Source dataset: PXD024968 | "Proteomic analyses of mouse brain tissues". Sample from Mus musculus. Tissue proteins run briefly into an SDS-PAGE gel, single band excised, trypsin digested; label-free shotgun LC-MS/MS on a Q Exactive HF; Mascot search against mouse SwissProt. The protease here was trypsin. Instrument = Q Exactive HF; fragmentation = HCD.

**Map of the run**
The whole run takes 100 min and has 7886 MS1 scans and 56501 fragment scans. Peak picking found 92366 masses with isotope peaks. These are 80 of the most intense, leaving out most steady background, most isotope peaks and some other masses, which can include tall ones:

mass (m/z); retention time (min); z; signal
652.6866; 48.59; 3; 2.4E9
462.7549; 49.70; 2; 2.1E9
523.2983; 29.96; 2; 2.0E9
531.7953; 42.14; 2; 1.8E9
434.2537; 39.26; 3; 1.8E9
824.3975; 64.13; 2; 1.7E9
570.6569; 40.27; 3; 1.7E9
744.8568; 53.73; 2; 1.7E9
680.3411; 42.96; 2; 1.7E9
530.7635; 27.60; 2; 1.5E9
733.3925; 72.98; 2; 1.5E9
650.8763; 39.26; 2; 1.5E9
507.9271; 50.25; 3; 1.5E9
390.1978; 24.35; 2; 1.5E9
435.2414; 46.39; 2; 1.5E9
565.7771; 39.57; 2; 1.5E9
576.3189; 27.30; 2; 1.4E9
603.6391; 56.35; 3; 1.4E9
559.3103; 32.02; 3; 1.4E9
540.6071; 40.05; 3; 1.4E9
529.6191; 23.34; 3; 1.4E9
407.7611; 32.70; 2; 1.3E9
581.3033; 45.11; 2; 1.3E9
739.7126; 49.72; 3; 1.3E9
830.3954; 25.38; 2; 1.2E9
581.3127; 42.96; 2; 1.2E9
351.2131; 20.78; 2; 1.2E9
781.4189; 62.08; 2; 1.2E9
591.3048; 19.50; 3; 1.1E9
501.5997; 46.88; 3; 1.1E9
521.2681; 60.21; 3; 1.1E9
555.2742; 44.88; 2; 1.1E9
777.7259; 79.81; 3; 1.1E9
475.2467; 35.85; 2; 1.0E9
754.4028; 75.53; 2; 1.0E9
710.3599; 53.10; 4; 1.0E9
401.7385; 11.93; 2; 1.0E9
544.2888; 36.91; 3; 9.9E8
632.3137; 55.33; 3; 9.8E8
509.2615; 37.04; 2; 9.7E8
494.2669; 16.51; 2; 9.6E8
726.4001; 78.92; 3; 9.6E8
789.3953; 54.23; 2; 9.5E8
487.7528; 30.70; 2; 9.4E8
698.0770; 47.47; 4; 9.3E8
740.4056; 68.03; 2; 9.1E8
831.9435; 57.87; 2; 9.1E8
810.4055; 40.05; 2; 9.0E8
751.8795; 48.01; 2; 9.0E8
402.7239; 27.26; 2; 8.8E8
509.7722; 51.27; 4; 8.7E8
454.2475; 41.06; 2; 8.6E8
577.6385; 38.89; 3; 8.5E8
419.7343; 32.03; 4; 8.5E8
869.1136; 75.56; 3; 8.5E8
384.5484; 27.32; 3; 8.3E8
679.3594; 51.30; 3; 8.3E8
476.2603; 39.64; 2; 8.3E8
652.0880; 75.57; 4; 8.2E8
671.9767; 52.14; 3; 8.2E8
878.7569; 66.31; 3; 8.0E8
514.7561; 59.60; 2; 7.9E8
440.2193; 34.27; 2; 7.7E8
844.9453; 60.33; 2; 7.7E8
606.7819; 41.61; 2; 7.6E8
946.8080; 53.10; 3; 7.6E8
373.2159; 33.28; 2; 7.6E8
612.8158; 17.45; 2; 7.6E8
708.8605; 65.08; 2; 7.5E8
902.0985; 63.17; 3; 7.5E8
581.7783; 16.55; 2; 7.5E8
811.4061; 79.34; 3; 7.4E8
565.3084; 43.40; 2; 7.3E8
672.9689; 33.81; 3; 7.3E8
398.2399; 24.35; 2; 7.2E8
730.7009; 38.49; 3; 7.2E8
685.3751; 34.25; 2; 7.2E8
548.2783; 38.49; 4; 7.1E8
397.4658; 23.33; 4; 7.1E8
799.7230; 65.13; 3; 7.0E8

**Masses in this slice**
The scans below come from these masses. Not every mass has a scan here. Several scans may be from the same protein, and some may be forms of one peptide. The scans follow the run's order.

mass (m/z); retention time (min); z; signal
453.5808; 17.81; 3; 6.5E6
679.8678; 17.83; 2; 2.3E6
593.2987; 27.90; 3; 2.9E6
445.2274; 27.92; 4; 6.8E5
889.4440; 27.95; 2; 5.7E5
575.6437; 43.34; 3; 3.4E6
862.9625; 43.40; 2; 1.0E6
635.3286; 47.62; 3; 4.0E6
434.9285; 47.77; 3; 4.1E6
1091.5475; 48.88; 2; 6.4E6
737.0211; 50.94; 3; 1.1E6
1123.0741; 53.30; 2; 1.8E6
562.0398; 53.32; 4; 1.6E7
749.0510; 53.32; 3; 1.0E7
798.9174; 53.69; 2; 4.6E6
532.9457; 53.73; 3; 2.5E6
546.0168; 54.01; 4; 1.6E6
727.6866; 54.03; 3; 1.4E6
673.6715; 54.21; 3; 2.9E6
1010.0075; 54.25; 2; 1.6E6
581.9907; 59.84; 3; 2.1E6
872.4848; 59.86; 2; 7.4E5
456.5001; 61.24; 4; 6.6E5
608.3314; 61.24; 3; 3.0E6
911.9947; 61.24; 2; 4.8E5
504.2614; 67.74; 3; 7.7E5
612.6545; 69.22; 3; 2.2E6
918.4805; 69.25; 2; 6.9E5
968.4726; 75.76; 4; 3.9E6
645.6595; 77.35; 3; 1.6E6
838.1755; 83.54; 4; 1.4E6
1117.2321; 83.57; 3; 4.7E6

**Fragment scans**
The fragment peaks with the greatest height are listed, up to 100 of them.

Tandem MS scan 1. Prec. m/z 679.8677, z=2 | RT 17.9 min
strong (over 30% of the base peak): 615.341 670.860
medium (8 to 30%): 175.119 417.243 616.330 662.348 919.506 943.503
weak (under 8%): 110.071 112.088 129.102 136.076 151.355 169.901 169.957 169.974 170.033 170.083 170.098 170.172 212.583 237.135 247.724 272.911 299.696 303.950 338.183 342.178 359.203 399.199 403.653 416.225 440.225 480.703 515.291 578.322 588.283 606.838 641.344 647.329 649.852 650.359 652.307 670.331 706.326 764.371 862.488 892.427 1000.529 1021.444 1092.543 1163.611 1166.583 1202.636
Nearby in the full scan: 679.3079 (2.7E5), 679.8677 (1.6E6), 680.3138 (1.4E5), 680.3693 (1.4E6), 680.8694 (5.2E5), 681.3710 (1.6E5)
Assigned peaks:
m/z 175.119: y(1)
m/z 359.203: y(3)
m/z 416.225: y(4)
m/z 515.291: y(5)
m/z 862.488: y(8)
m/z 919.506: y(9)
m/z 615.341: y(12) 2+
m/z 440.225: b(4)
m/z 943.503: b(9)
m/z 1000.529: b(10)
m/z 342.178: y(3)-NH3
m/z 399.199: y(4)-NH3
m/z 578.322: y(11)-NH3 2+
m/z 606.838: y(12)-NH3 2+
m/z 670.860: prec-H2O 2+
m/z 110.071: immonium H
m/z 112.088: immonium R-NH3
Leading candidate: EGPRGPHLVGPSR
Probability correct: 99%
From: Ryanodine receptor 1 (Ryr1, E9PZQ0)

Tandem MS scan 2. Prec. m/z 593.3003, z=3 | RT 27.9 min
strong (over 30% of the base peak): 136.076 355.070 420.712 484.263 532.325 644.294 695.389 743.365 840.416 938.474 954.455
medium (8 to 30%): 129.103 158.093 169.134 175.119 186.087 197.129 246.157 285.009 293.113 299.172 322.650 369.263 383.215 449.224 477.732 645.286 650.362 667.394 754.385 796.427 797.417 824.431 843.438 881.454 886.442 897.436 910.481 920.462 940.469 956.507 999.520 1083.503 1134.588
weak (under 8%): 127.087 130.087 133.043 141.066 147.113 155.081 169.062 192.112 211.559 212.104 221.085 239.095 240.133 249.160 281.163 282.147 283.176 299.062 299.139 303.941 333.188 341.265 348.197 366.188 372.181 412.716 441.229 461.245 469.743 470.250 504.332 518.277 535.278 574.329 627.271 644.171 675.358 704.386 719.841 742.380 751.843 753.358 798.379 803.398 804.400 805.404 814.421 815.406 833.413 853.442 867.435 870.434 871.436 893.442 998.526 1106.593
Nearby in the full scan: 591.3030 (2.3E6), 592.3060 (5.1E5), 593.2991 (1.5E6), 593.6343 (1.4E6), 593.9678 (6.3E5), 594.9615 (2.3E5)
Assigned peaks:
m/z 175.119: y(1)
m/z 246.157: y(2)
m/z 383.215: y(3)
m/z 192.112: y(3) 2+
m/z 484.263: y(4)
m/z 644.294: y(5)
m/z 322.650: y(5) 2+
m/z 743.365: y(6)
m/z 372.181: y(6) 2+
m/z 840.416: y(7)
m/z 420.712: y(7) 2+
m/z 897.436: y(8)
m/z 449.224: y(8) 2+
m/z 954.455: y(9)
m/z 477.732: y(9) 2+
m/z 1083.503: y(10)
m/z 369.263: b(3)
m/z 532.325: b(4)
m/z 695.389: b(5)
m/z 348.197: b(5) 2+
m/z 824.431: b(6)
m/z 412.716: b(6) 2+
m/z 881.454: b(7)
m/z 441.229: b(7) 2+
m/z 938.474: b(8)
m/z 469.743: b(8) 2+
m/z 1134.588: b(10)
m/z 158.093: y(1)-NH3
m/z 366.188: y(3)-NH3
m/z 627.271: y(5)-NH3
m/z 127.087: b(2)-NH3 2+
m/z 920.462: b(8)-H2O
m/z 341.265: a(3)
m/z 504.332: a(4)
m/z 667.394: a(5)
m/z 910.481: a(8)
m/z 155.081: GP internal
m/z 169.134: PV-CO internal
m/z 197.129: PV internal
m/z 212.104: GGP internal
m/z 293.113: YE internal
m/z 133.043: immonium C(cam)
m/z 136.076: immonium Y
Leading candidate: RLVYYEGGPVC[+57.0215]THAR
Probability correct: 99%
From: Ryanodine receptor 1 (Ryr1, E9PZQ0)

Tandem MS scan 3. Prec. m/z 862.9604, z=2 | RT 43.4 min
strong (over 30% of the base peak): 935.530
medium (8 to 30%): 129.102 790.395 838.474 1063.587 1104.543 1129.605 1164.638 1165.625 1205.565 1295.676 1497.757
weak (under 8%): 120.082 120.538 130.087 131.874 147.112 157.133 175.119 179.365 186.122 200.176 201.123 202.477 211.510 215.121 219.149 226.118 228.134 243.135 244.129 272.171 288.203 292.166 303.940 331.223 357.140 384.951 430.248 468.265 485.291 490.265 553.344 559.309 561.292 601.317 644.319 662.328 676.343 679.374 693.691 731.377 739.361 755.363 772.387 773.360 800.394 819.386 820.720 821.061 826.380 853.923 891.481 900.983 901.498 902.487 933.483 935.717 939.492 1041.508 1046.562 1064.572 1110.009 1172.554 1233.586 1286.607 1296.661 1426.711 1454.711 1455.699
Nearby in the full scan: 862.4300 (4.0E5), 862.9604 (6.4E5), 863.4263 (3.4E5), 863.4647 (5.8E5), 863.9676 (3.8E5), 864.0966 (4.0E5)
Assigned peaks:
m/z 175.119: y(1)
m/z 272.171: y(2)
m/z 553.344: y(5)
m/z 838.474: y(8)
m/z 935.530: y(9)
m/z 468.265: y(9) 2+
m/z 1063.587: y(10)
m/z 1164.638: y(11)
m/z 1295.676: y(12)
m/z 1426.711: y(13)
m/z 1497.757: y(14)
m/z 430.248: b(4)
m/z 561.292: b(5)
m/z 662.328: b(6)
m/z 790.395: b(7)
m/z 1046.562: y(10)-NH3
m/z 644.319: b(6)-H2O
m/z 772.387: b(7)-H2O
m/z 773.360: b(7)-NH3
m/z 200.176: a(2)
m/z 226.118: QP internal
Leading candidate: KVAMMTQPPSTPALPR
Probability correct: 99%
From: Ryanodine receptor 1 (Ryr1, E9PZQ0)

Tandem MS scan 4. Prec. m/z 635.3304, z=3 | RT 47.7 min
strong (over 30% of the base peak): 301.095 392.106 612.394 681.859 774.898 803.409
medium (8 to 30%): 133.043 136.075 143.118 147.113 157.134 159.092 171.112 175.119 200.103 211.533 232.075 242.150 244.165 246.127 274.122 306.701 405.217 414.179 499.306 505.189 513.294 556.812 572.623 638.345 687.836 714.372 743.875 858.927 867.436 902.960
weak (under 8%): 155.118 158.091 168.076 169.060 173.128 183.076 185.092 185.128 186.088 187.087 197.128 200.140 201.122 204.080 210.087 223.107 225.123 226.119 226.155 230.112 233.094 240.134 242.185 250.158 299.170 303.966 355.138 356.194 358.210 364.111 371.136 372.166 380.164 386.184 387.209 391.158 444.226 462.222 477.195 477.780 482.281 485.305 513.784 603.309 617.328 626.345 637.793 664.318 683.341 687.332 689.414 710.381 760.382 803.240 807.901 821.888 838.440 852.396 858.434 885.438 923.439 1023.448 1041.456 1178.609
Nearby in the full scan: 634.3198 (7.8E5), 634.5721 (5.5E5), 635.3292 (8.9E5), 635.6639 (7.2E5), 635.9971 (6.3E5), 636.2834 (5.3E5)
Assigned peaks:
m/z 175.119: y(1)
m/z 499.306: y(4)
m/z 250.158: y(4) 2+
m/z 612.394: y(5)
m/z 306.701: y(5) 2+
m/z 477.780: y(8) 2+
m/z 513.294: y(9) 2+
m/z 556.812: y(10) 2+
m/z 638.345: y(11) 2+
m/z 681.859: y(12) 2+
m/z 774.898: y(13) 2+
m/z 803.409: y(14) 2+
m/z 867.436: y(15) 2+
m/z 902.960: y(16) 2+
m/z 171.112: b(2)
m/z 299.170: b(3)
m/z 356.194: b(4)
m/z 158.091: y(1)-NH3
m/z 482.281: y(4)-NH3
m/z 710.381: y(6)-NH3
m/z 838.440: y(7)-NH3
m/z 858.434: y(15)-H2O 2+
m/z 858.927: y(15)-NH3 2+
m/z 143.118: a(2)
m/z 186.088: QG internal
m/z 200.103: AQ internal
m/z 372.166: QGW internal
m/z 136.075: immonium Y
m/z 159.092: immonium W
Leading candidate: VAQGWSYSAVQDIPARR
Probability correct: 99%
From: Ryanodine receptor 1 (Ryr1, E9PZQ0)

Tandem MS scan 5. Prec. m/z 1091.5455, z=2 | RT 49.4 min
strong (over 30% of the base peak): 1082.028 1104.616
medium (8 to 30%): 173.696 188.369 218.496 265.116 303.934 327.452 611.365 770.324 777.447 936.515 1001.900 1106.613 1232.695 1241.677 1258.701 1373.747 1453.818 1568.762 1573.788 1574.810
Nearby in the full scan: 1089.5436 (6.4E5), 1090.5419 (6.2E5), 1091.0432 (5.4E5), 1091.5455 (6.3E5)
Assigned peaks:
m/z 611.365: y(5)
m/z 936.515: y(8)
m/z 1104.616: y(10)
m/z 1232.695: y(11)
m/z 265.116: b(2)
m/z 1082.028: prec-NH3 2+
Leading candidate: TYMMSNGYKPAPLDLSHVR isolated at M+2
Probability correct: 80%
Also possible: TYMMSN[+0.9840]GYKPAPLDLSHVR isolated at M+1 (confidence 5%)
A deamidated peptide is hard to tell from a heavier isotope of the unmodified one.
From: Ryanodine receptor 1 (Ryr1, E9PZQ0)

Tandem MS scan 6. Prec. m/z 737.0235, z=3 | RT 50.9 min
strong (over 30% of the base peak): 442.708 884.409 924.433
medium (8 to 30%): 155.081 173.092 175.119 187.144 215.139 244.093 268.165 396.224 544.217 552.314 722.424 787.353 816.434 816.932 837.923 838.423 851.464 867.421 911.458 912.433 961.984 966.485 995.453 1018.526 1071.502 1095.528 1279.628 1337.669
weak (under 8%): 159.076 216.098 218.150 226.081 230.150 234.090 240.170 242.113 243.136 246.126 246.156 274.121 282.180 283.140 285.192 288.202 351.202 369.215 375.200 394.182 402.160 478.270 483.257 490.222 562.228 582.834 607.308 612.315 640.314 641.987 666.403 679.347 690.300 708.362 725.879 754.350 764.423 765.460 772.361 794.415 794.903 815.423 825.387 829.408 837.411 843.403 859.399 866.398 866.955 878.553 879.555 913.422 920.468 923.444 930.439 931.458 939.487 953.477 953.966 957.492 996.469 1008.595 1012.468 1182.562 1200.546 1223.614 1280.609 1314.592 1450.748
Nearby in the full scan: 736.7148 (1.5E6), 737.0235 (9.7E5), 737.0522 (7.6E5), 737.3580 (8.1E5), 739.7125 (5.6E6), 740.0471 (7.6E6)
Assigned peaks:
m/z 175.119: y(1)
m/z 246.156: y(2)
m/z 375.200: y(3)
m/z 490.222: y(4)
m/z 690.300: y(6)
m/z 787.353: y(7)
m/z 394.182: y(7) 2+
m/z 884.409: y(8)
m/z 442.708: y(8) 2+
m/z 1012.468: y(9)
m/z 1182.562: y(11)
m/z 1279.628: y(12)
m/z 640.314: y(12) 2+
m/z 562.228: b(6)
m/z 772.361: b(8)
m/z 843.403: b(9)
m/z 930.439: b(10)
m/z 866.398: y(8)-H2O
m/z 995.453: y(9)-NH3
m/z 815.423: y(16)-H2O 2+
m/z 544.217: b(6)-H2O
m/z 754.350: b(8)-H2O
m/z 825.387: b(9)-H2O
m/z 912.433: b(10)-H2O
m/z 234.090: a(2)
m/z 242.113: SPG internal
m/z 268.165: PGL internal
m/z 282.180: PLA internal
m/z 369.215: PLAS internal
m/z 396.224: PGLQ internal
Leading candidate: C[+57.0215]TAGATPLASPGLQPPAEDEAR
Probability correct: 99%
From: Ryanodine receptor 1 (Ryr1, E9PZQ0)
Probably co-isolated: ATLTFSHLNKEDEGLYTIR [z=3] - b(2) 173.092, y(2) 288.202, y(4) 552.314, y(7) 851.464, y(8) 966.485, y(9) 1095.528, y(11) 1337.669, y(12) 1450.748

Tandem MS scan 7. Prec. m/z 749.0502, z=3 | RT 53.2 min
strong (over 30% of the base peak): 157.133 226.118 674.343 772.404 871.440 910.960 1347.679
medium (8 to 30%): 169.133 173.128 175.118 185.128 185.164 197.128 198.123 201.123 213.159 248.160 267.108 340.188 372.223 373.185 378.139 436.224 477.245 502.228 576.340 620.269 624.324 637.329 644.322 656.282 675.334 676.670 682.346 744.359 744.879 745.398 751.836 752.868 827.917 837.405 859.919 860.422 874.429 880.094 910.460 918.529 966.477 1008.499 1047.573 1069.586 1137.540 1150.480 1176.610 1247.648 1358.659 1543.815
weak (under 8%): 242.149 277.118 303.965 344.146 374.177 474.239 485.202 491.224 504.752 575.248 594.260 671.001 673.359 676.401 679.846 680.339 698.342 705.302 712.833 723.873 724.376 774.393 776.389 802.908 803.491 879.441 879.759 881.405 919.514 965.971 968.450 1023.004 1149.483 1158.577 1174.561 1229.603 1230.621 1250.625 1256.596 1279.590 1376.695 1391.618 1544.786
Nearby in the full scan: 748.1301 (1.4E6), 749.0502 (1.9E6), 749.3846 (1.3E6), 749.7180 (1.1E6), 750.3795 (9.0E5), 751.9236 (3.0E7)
Assigned peaks:
m/z 175.118: y(1)
m/z 637.329: y(5)
m/z 774.393: y(6)
m/z 871.440: y(7)
m/z 436.224: y(7) 2+
m/z 1008.499: y(8)
m/z 504.752: y(8) 2+
m/z 1137.540: y(9)
m/z 1250.625: y(10)
m/z 1347.679: y(11)
m/z 674.343: y(11) 2+
m/z 723.873: y(12) 2+
m/z 772.404: y(13) 2+
m/z 910.460: y(15) 2+
m/z 1023.004: y(17) 2+
m/z 682.346: y(17) 3+
m/z 201.123: b(2)
m/z 827.917: y(14)-H2O 2+
m/z 965.971: y(16)-NH3 2+
m/z 173.128: a(2)
m/z 340.188: PLE internal
m/z 373.185: PQF internal
m/z 477.245: PLEH internal
m/z 502.228: PQFE internal
m/z 724.376: y(12) 2+ 13C
m/z 910.960: y(15) 2+ 13C
m/z 966.477: y(16)-NH3 2+ 13C
Leading candidate: SLPQFEPVPLEHPHYEVAR
Probability correct: 99%
From: Ryanodine receptor 1 (Ryr1, E9PZQ0)

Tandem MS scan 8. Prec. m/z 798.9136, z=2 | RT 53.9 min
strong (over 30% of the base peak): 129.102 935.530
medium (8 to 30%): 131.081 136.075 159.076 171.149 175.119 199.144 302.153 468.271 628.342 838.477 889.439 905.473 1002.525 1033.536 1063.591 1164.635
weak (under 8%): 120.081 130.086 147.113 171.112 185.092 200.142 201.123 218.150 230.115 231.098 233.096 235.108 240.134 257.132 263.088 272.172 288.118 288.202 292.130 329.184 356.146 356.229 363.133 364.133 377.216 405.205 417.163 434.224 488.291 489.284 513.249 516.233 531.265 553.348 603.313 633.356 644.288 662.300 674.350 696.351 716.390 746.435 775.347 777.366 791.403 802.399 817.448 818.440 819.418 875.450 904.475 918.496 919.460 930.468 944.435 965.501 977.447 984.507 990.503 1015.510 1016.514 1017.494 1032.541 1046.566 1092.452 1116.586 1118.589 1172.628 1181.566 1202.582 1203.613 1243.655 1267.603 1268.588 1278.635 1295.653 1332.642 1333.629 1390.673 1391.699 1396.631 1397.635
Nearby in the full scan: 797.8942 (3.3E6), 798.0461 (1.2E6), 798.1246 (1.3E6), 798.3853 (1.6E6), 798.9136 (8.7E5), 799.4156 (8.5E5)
Against scan 3, the neutral mass is about 128.09 Da lighter. Recurring here: that scan's y(1), y(2), y(5), y(8), y(9), y(9) 2+, y(10) and y(11). Shifted by that mass: that scan's b(4) to 302.153 (b(3) here), b(7) to 662.300 (b(6) here).
Assigned peaks:
m/z 175.119: y(1)
m/z 272.172: y(2)
m/z 553.348: y(5)
m/z 838.477: y(8)
m/z 935.530: y(9)
m/z 468.271: y(9) 2+
m/z 1063.591: y(10)
m/z 1164.635: y(11)
m/z 171.112: b(2)
m/z 302.153: b(3)
m/z 662.300: b(6)
m/z 918.496: y(9)-NH3
m/z 1046.566: y(10)-NH3
m/z 516.233: b(5)-H2O
m/z 644.288: b(6)-H2O
m/z 364.133: MMT internal
Leading candidate: VAMMTQPPSTPALPR
Probability correct: 99%
From: Ryanodine receptor 1 (Ryr1, E9PZQ0)

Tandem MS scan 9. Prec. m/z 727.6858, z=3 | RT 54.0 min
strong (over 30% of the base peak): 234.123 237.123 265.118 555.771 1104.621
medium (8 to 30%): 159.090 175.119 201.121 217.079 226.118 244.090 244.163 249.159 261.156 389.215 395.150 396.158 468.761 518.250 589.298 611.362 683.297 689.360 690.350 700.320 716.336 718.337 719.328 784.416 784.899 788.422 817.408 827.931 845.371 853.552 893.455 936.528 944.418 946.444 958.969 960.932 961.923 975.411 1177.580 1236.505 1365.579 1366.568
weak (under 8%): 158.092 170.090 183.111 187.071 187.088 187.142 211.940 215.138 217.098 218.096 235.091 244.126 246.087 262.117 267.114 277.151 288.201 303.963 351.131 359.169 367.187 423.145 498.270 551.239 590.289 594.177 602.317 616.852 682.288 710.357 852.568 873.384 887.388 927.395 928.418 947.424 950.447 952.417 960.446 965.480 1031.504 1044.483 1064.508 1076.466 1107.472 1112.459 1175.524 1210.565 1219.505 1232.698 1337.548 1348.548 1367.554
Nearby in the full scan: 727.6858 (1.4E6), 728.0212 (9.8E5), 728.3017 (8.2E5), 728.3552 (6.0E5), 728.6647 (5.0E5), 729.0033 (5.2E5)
Assigned peaks:
m/z 175.119: y(1)
m/z 498.270: y(4)
m/z 611.362: y(5)
m/z 936.528: y(8)
m/z 468.761: y(8) 2+
m/z 1104.621: y(10)
m/z 1232.698: y(11)
m/z 616.852: y(11) 2+
m/z 784.416: y(14) 2+
m/z 827.931: y(15) 2+
m/z 893.455: y(16) 2+
m/z 958.969: y(17) 2+
m/z 265.118: b(2)
m/z 396.158: b(3)
m/z 158.092: y(1)-NH3
m/z 950.447: y(17)-NH3 2+
m/z 1031.504: y(18)-H2O 2+
m/z 719.328: b(13)-H2O 2+
m/z 237.123: a(2)
m/z 183.111: LS-H2O internal
m/z 201.121: LS internal
m/z 389.215: YKP internal
Leading candidate: TYMMSN[+0.9840]GYKPAPLDLSHVR
Probability correct: 95%
From: Ryanodine receptor 1 (Ryr1, E9PZQ0)

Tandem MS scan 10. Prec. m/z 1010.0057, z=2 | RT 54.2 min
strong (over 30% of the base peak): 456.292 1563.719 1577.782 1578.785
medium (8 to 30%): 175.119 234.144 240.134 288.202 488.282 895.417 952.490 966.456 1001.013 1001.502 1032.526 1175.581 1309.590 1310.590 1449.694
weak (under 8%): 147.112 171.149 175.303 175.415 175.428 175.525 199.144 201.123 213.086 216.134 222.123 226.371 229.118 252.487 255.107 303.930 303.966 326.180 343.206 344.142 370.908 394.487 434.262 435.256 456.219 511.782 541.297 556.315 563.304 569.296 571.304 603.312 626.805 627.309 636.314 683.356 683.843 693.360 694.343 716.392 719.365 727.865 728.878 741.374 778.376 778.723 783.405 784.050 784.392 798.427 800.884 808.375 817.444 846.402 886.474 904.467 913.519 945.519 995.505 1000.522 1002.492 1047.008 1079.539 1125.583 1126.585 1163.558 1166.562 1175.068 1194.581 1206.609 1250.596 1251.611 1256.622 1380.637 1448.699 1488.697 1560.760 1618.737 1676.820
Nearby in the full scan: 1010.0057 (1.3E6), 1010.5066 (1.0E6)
Assigned peaks:
m/z 175.119: y(1)
m/z 343.206: y(3)
m/z 456.292: y(4)
m/z 1206.609: y(11)
m/z 1449.694: y(13)
m/z 1577.782: y(14)
m/z 952.490: y(17) 2+
m/z 627.309: b(6)
m/z 1448.699: b(13)
m/z 1563.719: b(14)
m/z 1676.820: b(15)
m/z 326.180: y(3)-NH3
m/z 1560.760: y(14)-NH3
m/z 255.107: b(2)-NH3
m/z 1001.013: prec-H2O 2+
m/z 1001.502: prec-NH3 2+
m/z 1578.785: y(14) 13C
Leading candidate: DRVAQGWSYSAVQDIPAR
Probability correct: 99%
From: Ryanodine receptor 1 (Ryr1, E9PZQ0)

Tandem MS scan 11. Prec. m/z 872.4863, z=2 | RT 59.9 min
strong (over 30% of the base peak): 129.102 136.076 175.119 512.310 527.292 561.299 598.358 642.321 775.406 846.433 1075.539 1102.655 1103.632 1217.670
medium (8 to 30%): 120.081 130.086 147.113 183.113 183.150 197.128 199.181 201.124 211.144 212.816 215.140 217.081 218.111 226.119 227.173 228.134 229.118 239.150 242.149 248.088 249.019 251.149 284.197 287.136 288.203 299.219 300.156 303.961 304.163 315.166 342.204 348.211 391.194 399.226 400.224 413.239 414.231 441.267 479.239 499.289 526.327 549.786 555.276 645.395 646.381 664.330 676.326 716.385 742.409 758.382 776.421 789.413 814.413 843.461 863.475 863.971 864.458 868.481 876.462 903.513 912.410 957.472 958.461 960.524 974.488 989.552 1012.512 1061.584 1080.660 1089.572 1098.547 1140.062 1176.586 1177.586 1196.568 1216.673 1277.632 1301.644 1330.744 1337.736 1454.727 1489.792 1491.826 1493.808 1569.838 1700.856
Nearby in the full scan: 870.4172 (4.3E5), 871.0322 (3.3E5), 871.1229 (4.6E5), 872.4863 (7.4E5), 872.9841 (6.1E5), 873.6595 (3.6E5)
Assigned peaks:
m/z 175.119: y(1)
m/z 304.163: y(2)
m/z 391.194: y(3)
m/z 664.330: y(6)
m/z 876.462: y(8)
m/z 989.552: y(9)
m/z 1102.655: y(10)
m/z 1217.670: y(11)
m/z 527.292: b(5)
m/z 642.321: b(6)
m/z 868.481: b(8)
m/z 1080.660: b(10)
m/z 1569.838: b(15)
m/z 287.136: y(2)-NH3
m/z 239.150: b(2)-NH3
m/z 776.421: b(15)-H2O 2+
m/z 863.475: prec-H2O 2+
m/z 863.971: prec-NH3 2+
m/z 342.204: DLI internal
Leading candidate: VRVGDDLILVSVSSER
Probability correct: 99%
From: Ryanodine receptor 1 (Ryr1, E9PZQ0) (or a close relative)

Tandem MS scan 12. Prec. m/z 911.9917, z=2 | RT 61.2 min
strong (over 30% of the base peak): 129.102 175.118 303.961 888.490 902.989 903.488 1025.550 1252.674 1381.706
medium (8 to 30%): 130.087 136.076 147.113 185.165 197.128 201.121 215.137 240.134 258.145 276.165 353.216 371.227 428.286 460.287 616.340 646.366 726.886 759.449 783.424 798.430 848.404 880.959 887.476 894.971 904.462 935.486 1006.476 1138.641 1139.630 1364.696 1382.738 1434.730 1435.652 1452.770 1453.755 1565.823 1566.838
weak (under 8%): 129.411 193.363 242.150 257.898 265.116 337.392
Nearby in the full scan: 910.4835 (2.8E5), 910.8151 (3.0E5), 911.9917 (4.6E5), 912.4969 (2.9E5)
Assigned peaks:
m/z 175.118: y(1)
m/z 276.165: y(2)
m/z 460.287: y(4)
m/z 646.366: y(5)
m/z 759.449: y(6)
m/z 888.490: y(7)
m/z 1025.550: y(8)
m/z 1138.641: y(9)
m/z 1252.674: y(10)
m/z 1381.706: y(11)
m/z 726.886: y(12) 2+
m/z 1565.823: y(13)
m/z 783.424: y(13) 2+
m/z 258.145: b(2)
m/z 371.227: b(3)
m/z 798.430: b(7)
m/z 935.486: b(8)
m/z 1434.730: b(12)
m/z 1364.696: y(11)-NH3
m/z 240.134: b(2)-H2O
m/z 353.216: b(3)-H2O
m/z 902.989: prec-H2O 2+
m/z 197.128: LT-H2O internal
m/z 215.137: LT internal
m/z 903.488: prec-H2O 2+ 13C
m/z 1566.838: y(13) 13C
Leading candidate: EKLAENIHELWALTR
Probability correct: 99%
From: Ryanodine receptor 1 (Ryr1, E9PZQ0)

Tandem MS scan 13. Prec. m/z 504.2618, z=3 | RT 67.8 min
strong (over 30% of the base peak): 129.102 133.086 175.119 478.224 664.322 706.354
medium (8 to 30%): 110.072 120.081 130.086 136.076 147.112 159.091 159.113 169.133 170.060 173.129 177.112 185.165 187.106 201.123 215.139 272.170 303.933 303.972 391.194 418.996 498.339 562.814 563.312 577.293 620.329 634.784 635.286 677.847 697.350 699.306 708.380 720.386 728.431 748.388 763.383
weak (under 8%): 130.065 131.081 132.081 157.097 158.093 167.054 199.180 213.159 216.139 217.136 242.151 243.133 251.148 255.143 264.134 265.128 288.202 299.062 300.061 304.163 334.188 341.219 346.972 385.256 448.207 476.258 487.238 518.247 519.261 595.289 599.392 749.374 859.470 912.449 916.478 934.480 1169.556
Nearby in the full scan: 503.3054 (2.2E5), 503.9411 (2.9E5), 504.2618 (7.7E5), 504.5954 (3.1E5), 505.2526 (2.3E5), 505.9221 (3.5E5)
Compared with scan 11, the neutral mass is about 233.19 Da lighter. Shared peaks include scan 11's y(1), y(2), y(3) and y(6).
Assigned peaks:
m/z 175.119: y(1)
m/z 304.163: y(2)
m/z 391.194: y(3)
m/z 478.224: y(4)
m/z 577.293: y(5)
m/z 664.322: y(6)
m/z 763.383: y(7)
m/z 620.329: y(11) 2+
m/z 677.847: y(12) 2+
m/z 706.354: y(13) 2+
m/z 157.097: b(2)
m/z 748.388: b(7)
m/z 934.480: b(9)
m/z 158.093: y(1)-NH3
m/z 697.350: y(13)-H2O 2+
m/z 916.478: b(9)-H2O
m/z 129.102: a(2)
m/z 720.386: a(7)
Leading candidate: VGDDLILVSVSSER, carrying a sodium ion in place of a proton (+21.982 Da) at an undetermined site
Probability correct: 90%
From: Ryanodine receptor 1 (Ryr1, E9PZQ0) (or a close relative)

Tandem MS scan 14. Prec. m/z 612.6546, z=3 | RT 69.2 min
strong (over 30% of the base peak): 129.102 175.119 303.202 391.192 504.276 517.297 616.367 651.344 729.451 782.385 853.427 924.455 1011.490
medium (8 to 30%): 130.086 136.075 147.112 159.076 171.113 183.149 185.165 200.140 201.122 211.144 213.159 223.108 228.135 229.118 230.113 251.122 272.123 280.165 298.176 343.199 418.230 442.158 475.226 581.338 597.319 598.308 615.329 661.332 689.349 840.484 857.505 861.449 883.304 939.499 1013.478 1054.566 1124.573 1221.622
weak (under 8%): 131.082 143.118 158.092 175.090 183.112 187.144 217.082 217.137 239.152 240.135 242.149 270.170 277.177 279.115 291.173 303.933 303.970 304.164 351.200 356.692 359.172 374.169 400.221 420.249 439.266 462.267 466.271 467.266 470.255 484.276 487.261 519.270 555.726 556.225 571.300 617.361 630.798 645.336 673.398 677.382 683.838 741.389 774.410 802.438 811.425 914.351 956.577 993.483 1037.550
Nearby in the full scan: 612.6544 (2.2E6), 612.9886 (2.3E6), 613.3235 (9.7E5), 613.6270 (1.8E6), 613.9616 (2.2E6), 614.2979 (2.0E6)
Assigned peaks:
m/z 175.119: y(1)
m/z 304.164: y(2)
m/z 391.192: y(3)
m/z 504.276: y(4)
m/z 651.344: y(5)
m/z 782.385: y(6)
m/z 853.427: y(7)
m/z 924.455: y(8)
m/z 1011.490: y(9)
m/z 1124.573: y(10)
m/z 1221.622: y(11)
m/z 615.329: b(5)
m/z 356.692: b(6) 2+
m/z 1054.566: b(10)
m/z 158.092: y(1)-NH3
m/z 374.169: y(3)-NH3
m/z 993.483: y(9)-H2O
m/z 239.152: b(2)-H2O
m/z 240.135: b(2)-NH3
m/z 466.271: b(4)-H2O
m/z 467.266: b(4)-NH3
m/z 597.319: b(5)-H2O
m/z 598.308: b(5)-NH3
m/z 1037.550: b(10)-NH3
m/z 519.270: b(10)-NH3 2+
m/z 131.082: SA-CO internal
m/z 159.076: SA internal
m/z 183.112: LS-H2O internal
m/z 183.149: PL-CO internal
m/z 200.140: NI-CO internal
m/z 201.122: LS internal
m/z 211.144: PL internal
m/z 217.082: SE internal
m/z 228.135: NI internal
m/z 230.113: SAA internal
m/z 251.122: MF-CO internal
m/z 279.115: MF internal
m/z 280.165: PLS-H2O internal
m/z 298.176: PLS internal
m/z 343.199: LSAA internal
m/z 359.172: NIM internal
Leading candidate: QKNIMPLSAAMFLSER
Probability correct: 99%
From: Ryanodine receptor 1 (Ryr1, E9PZQ0)

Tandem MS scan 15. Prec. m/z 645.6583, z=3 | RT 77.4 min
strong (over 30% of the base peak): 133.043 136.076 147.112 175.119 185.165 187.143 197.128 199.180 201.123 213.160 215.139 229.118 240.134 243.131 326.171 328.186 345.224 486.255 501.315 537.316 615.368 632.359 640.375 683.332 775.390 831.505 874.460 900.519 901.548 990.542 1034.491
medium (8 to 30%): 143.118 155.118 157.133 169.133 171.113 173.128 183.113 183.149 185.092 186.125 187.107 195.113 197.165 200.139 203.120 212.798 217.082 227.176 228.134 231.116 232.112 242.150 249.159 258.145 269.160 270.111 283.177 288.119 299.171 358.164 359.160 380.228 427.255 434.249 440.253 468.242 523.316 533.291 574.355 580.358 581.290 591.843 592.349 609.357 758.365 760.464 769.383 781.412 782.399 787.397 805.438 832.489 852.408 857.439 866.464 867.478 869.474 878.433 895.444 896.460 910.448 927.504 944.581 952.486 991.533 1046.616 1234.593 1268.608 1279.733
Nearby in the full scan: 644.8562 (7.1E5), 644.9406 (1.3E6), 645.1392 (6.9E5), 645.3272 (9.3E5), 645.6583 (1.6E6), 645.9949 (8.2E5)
Assigned peaks:
m/z 175.119: y(1)
m/z 345.224: y(3)
m/z 501.315: y(5)
m/z 615.368: y(6)
m/z 775.390: y(7)
m/z 874.460: y(8)
m/z 1034.491: y(9)
m/z 1234.593: y(11)
m/z 213.160: b(2)
m/z 328.186: b(3)
m/z 427.255: b(4)
m/z 787.397: b(7)
m/z 758.365: y(7)-NH3
m/z 857.439: y(8)-NH3
m/z 852.408: y(15)-H2O 2+
m/z 769.383: b(7)-H2O
m/z 185.165: a(2)
m/z 228.134: GVA internal
m/z 133.043: immonium C(cam)
Leading candidate: VLDVLC[+57.0215]SLC[+57.0215]VC[+57.0215]NGVAVR isolated at M+1
Probability correct: 99%
From: Ryanodine receptor 1 (Ryr1, E9PZQ0)

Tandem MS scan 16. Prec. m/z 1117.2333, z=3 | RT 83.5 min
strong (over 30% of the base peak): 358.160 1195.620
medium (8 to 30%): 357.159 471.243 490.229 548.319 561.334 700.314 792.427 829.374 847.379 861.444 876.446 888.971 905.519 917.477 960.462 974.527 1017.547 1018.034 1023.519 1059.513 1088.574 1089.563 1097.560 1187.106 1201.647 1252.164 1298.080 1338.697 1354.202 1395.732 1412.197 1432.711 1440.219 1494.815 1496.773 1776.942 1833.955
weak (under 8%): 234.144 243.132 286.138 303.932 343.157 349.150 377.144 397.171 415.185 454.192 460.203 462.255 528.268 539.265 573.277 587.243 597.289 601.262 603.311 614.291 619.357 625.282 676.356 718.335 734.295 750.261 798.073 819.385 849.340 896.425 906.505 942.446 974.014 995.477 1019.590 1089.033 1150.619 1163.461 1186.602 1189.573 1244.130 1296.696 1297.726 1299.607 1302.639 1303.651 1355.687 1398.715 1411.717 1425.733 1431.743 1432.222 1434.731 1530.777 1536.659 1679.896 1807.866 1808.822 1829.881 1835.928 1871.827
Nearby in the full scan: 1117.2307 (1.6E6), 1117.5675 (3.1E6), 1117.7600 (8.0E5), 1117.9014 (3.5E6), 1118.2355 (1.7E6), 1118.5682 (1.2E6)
Assigned peaks:
m/z 561.334: y(5)
m/z 676.356: y(6)
m/z 861.444: y(8)
m/z 974.527: y(9)
m/z 1088.574: y(10)
m/z 1201.647: y(11)
m/z 1338.697: y(12)
m/z 1395.732: y(13)
m/z 1494.815: y(14)
m/z 1679.896: y(16)
m/z 1776.942: y(17)
m/z 888.971: y(17) 2+
m/z 1833.955: y(18)
m/z 917.477: y(18) 2+
m/z 974.014: y(19) 2+
m/z 1017.547: y(20) 2+
m/z 1097.560: y(21) 2+
m/z 1195.620: y(23) 2+
m/z 1252.164: y(24) 2+
m/z 1354.202: y(26) 2+
m/z 1411.717: y(27) 2+
m/z 1440.219: y(28) 2+
m/z 1496.773: y(29) 2+
m/z 358.160: b(3)
m/z 471.243: b(4)
m/z 528.268: b(5)
m/z 700.314: b(7)
m/z 847.379: b(8)
m/z 960.462: b(9)
m/z 1089.033: y(21)-NH3 2+
m/z 1186.602: y(23)-H2O 2+
m/z 1187.106: y(23)-NH3 2+
m/z 625.282: b(6)-H2O
m/z 829.374: b(8)-H2O
m/z 942.446: b(9)-H2O
m/z 819.385: a(8)
m/z 243.132: IE internal
m/z 286.138: IGD internal
m/z 357.159: PVC[+57.0215] internal
m/z 377.144: GDGF internal
m/z 415.185: EIGD internal
Leading candidate: DIEIGDGFLPVC[+57.0215]SLGPGQVGHLNLGQDVSSLR
Probability correct: 99%
From: Ryanodine receptor 1 (Ryr1, E9PZQ0)

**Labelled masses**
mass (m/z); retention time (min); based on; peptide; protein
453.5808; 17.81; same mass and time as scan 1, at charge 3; EGPRGPHLVGPSR; Ryr1
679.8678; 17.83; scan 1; EGPRGPHLVGPSR; Ryr1
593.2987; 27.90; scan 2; RLVYYEGGPVC[+57.0215]THAR; Ryr1
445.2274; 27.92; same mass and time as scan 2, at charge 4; RLVYYEGGPVC[+57.0215]THAR; Ryr1
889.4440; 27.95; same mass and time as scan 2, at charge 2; RLVYYEGGPVC[+57.0215]THAR; Ryr1
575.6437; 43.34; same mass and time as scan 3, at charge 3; KVAMMTQPPSTPALPR; Ryr1
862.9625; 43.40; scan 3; KVAMMTQPPSTPALPR; Ryr1
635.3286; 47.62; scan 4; VAQGWSYSAVQDIPARR; Ryr1
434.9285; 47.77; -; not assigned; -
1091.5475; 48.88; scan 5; TYMMSNGYKPAPLDLSHVR isolated at M+2 (uncertain); Ryr1
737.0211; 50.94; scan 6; C[+57.0215]TAGATPLASPGLQPPAEDEAR; Ryr1
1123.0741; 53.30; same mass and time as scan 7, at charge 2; SLPQFEPVPLEHPHYEVAR; Ryr1
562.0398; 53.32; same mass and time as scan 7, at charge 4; SLPQFEPVPLEHPHYEVAR; Ryr1
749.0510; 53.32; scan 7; SLPQFEPVPLEHPHYEVAR; Ryr1
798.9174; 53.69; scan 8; VAMMTQPPSTPALPR; Ryr1
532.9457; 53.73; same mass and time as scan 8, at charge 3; VAMMTQPPSTPALPR; Ryr1
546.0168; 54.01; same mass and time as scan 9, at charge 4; TYMMSN[+0.9840]GYKPAPLDLSHVR; Ryr1
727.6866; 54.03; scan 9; TYMMSN[+0.9840]GYKPAPLDLSHVR; Ryr1
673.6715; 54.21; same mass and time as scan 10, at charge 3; DRVAQGWSYSAVQDIPAR; Ryr1
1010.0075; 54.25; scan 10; DRVAQGWSYSAVQDIPAR; Ryr1
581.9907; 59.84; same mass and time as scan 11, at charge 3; VRVGDDLILVSVSSER; Ryr1 (or a close relative)
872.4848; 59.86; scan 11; VRVGDDLILVSVSSER; Ryr1 (or a close relative)
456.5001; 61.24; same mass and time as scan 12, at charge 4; EKLAENIHELWALTR; Ryr1
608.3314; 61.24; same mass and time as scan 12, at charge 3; EKLAENIHELWALTR; Ryr1
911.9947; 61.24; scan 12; EKLAENIHELWALTR; Ryr1
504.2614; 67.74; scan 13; VGDDLILVSVSSER, carrying a sodium ion in place of a proton (+21.982 Da) at an undetermined site; Ryr1 (or a close relative)
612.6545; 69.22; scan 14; QKNIMPLSAAMFLSER; Ryr1
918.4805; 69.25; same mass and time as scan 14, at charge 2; QKNIMPLSAAMFLSER; Ryr1
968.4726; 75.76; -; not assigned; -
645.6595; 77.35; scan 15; VLDVLC[+57.0215]SLC[+57.0215]VC[+57.0215]NGVAVR isolated at M+1; Ryr1
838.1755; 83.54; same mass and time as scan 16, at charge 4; DIEIGDGFLPVC[+57.0215]SLGPGQVGHLNLGQDVSSLR; Ryr1
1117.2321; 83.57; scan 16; DIEIGDGFLPVC[+57.0215]SLGPGQVGHLNLGQDVSSLR; Ryr1

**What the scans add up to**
- Scans 1, 2, 3, 4, 5, 6, 7, 8, 9, 10, 11, 12, 13, 14, 15 and 16: 15 peptides of Ryanodine receptor 1 (Ryr1, E9PZQ0). These scans cover residues 164-179, 244-258, 600-616, 833-845, 873-887, 959-977, 1000-1018, 1182-1213, 1242-1260, 1304-1325, 1396-1411 and 1570-1585 of its 5035 residues. 2 of the peptides could also come from a close relative.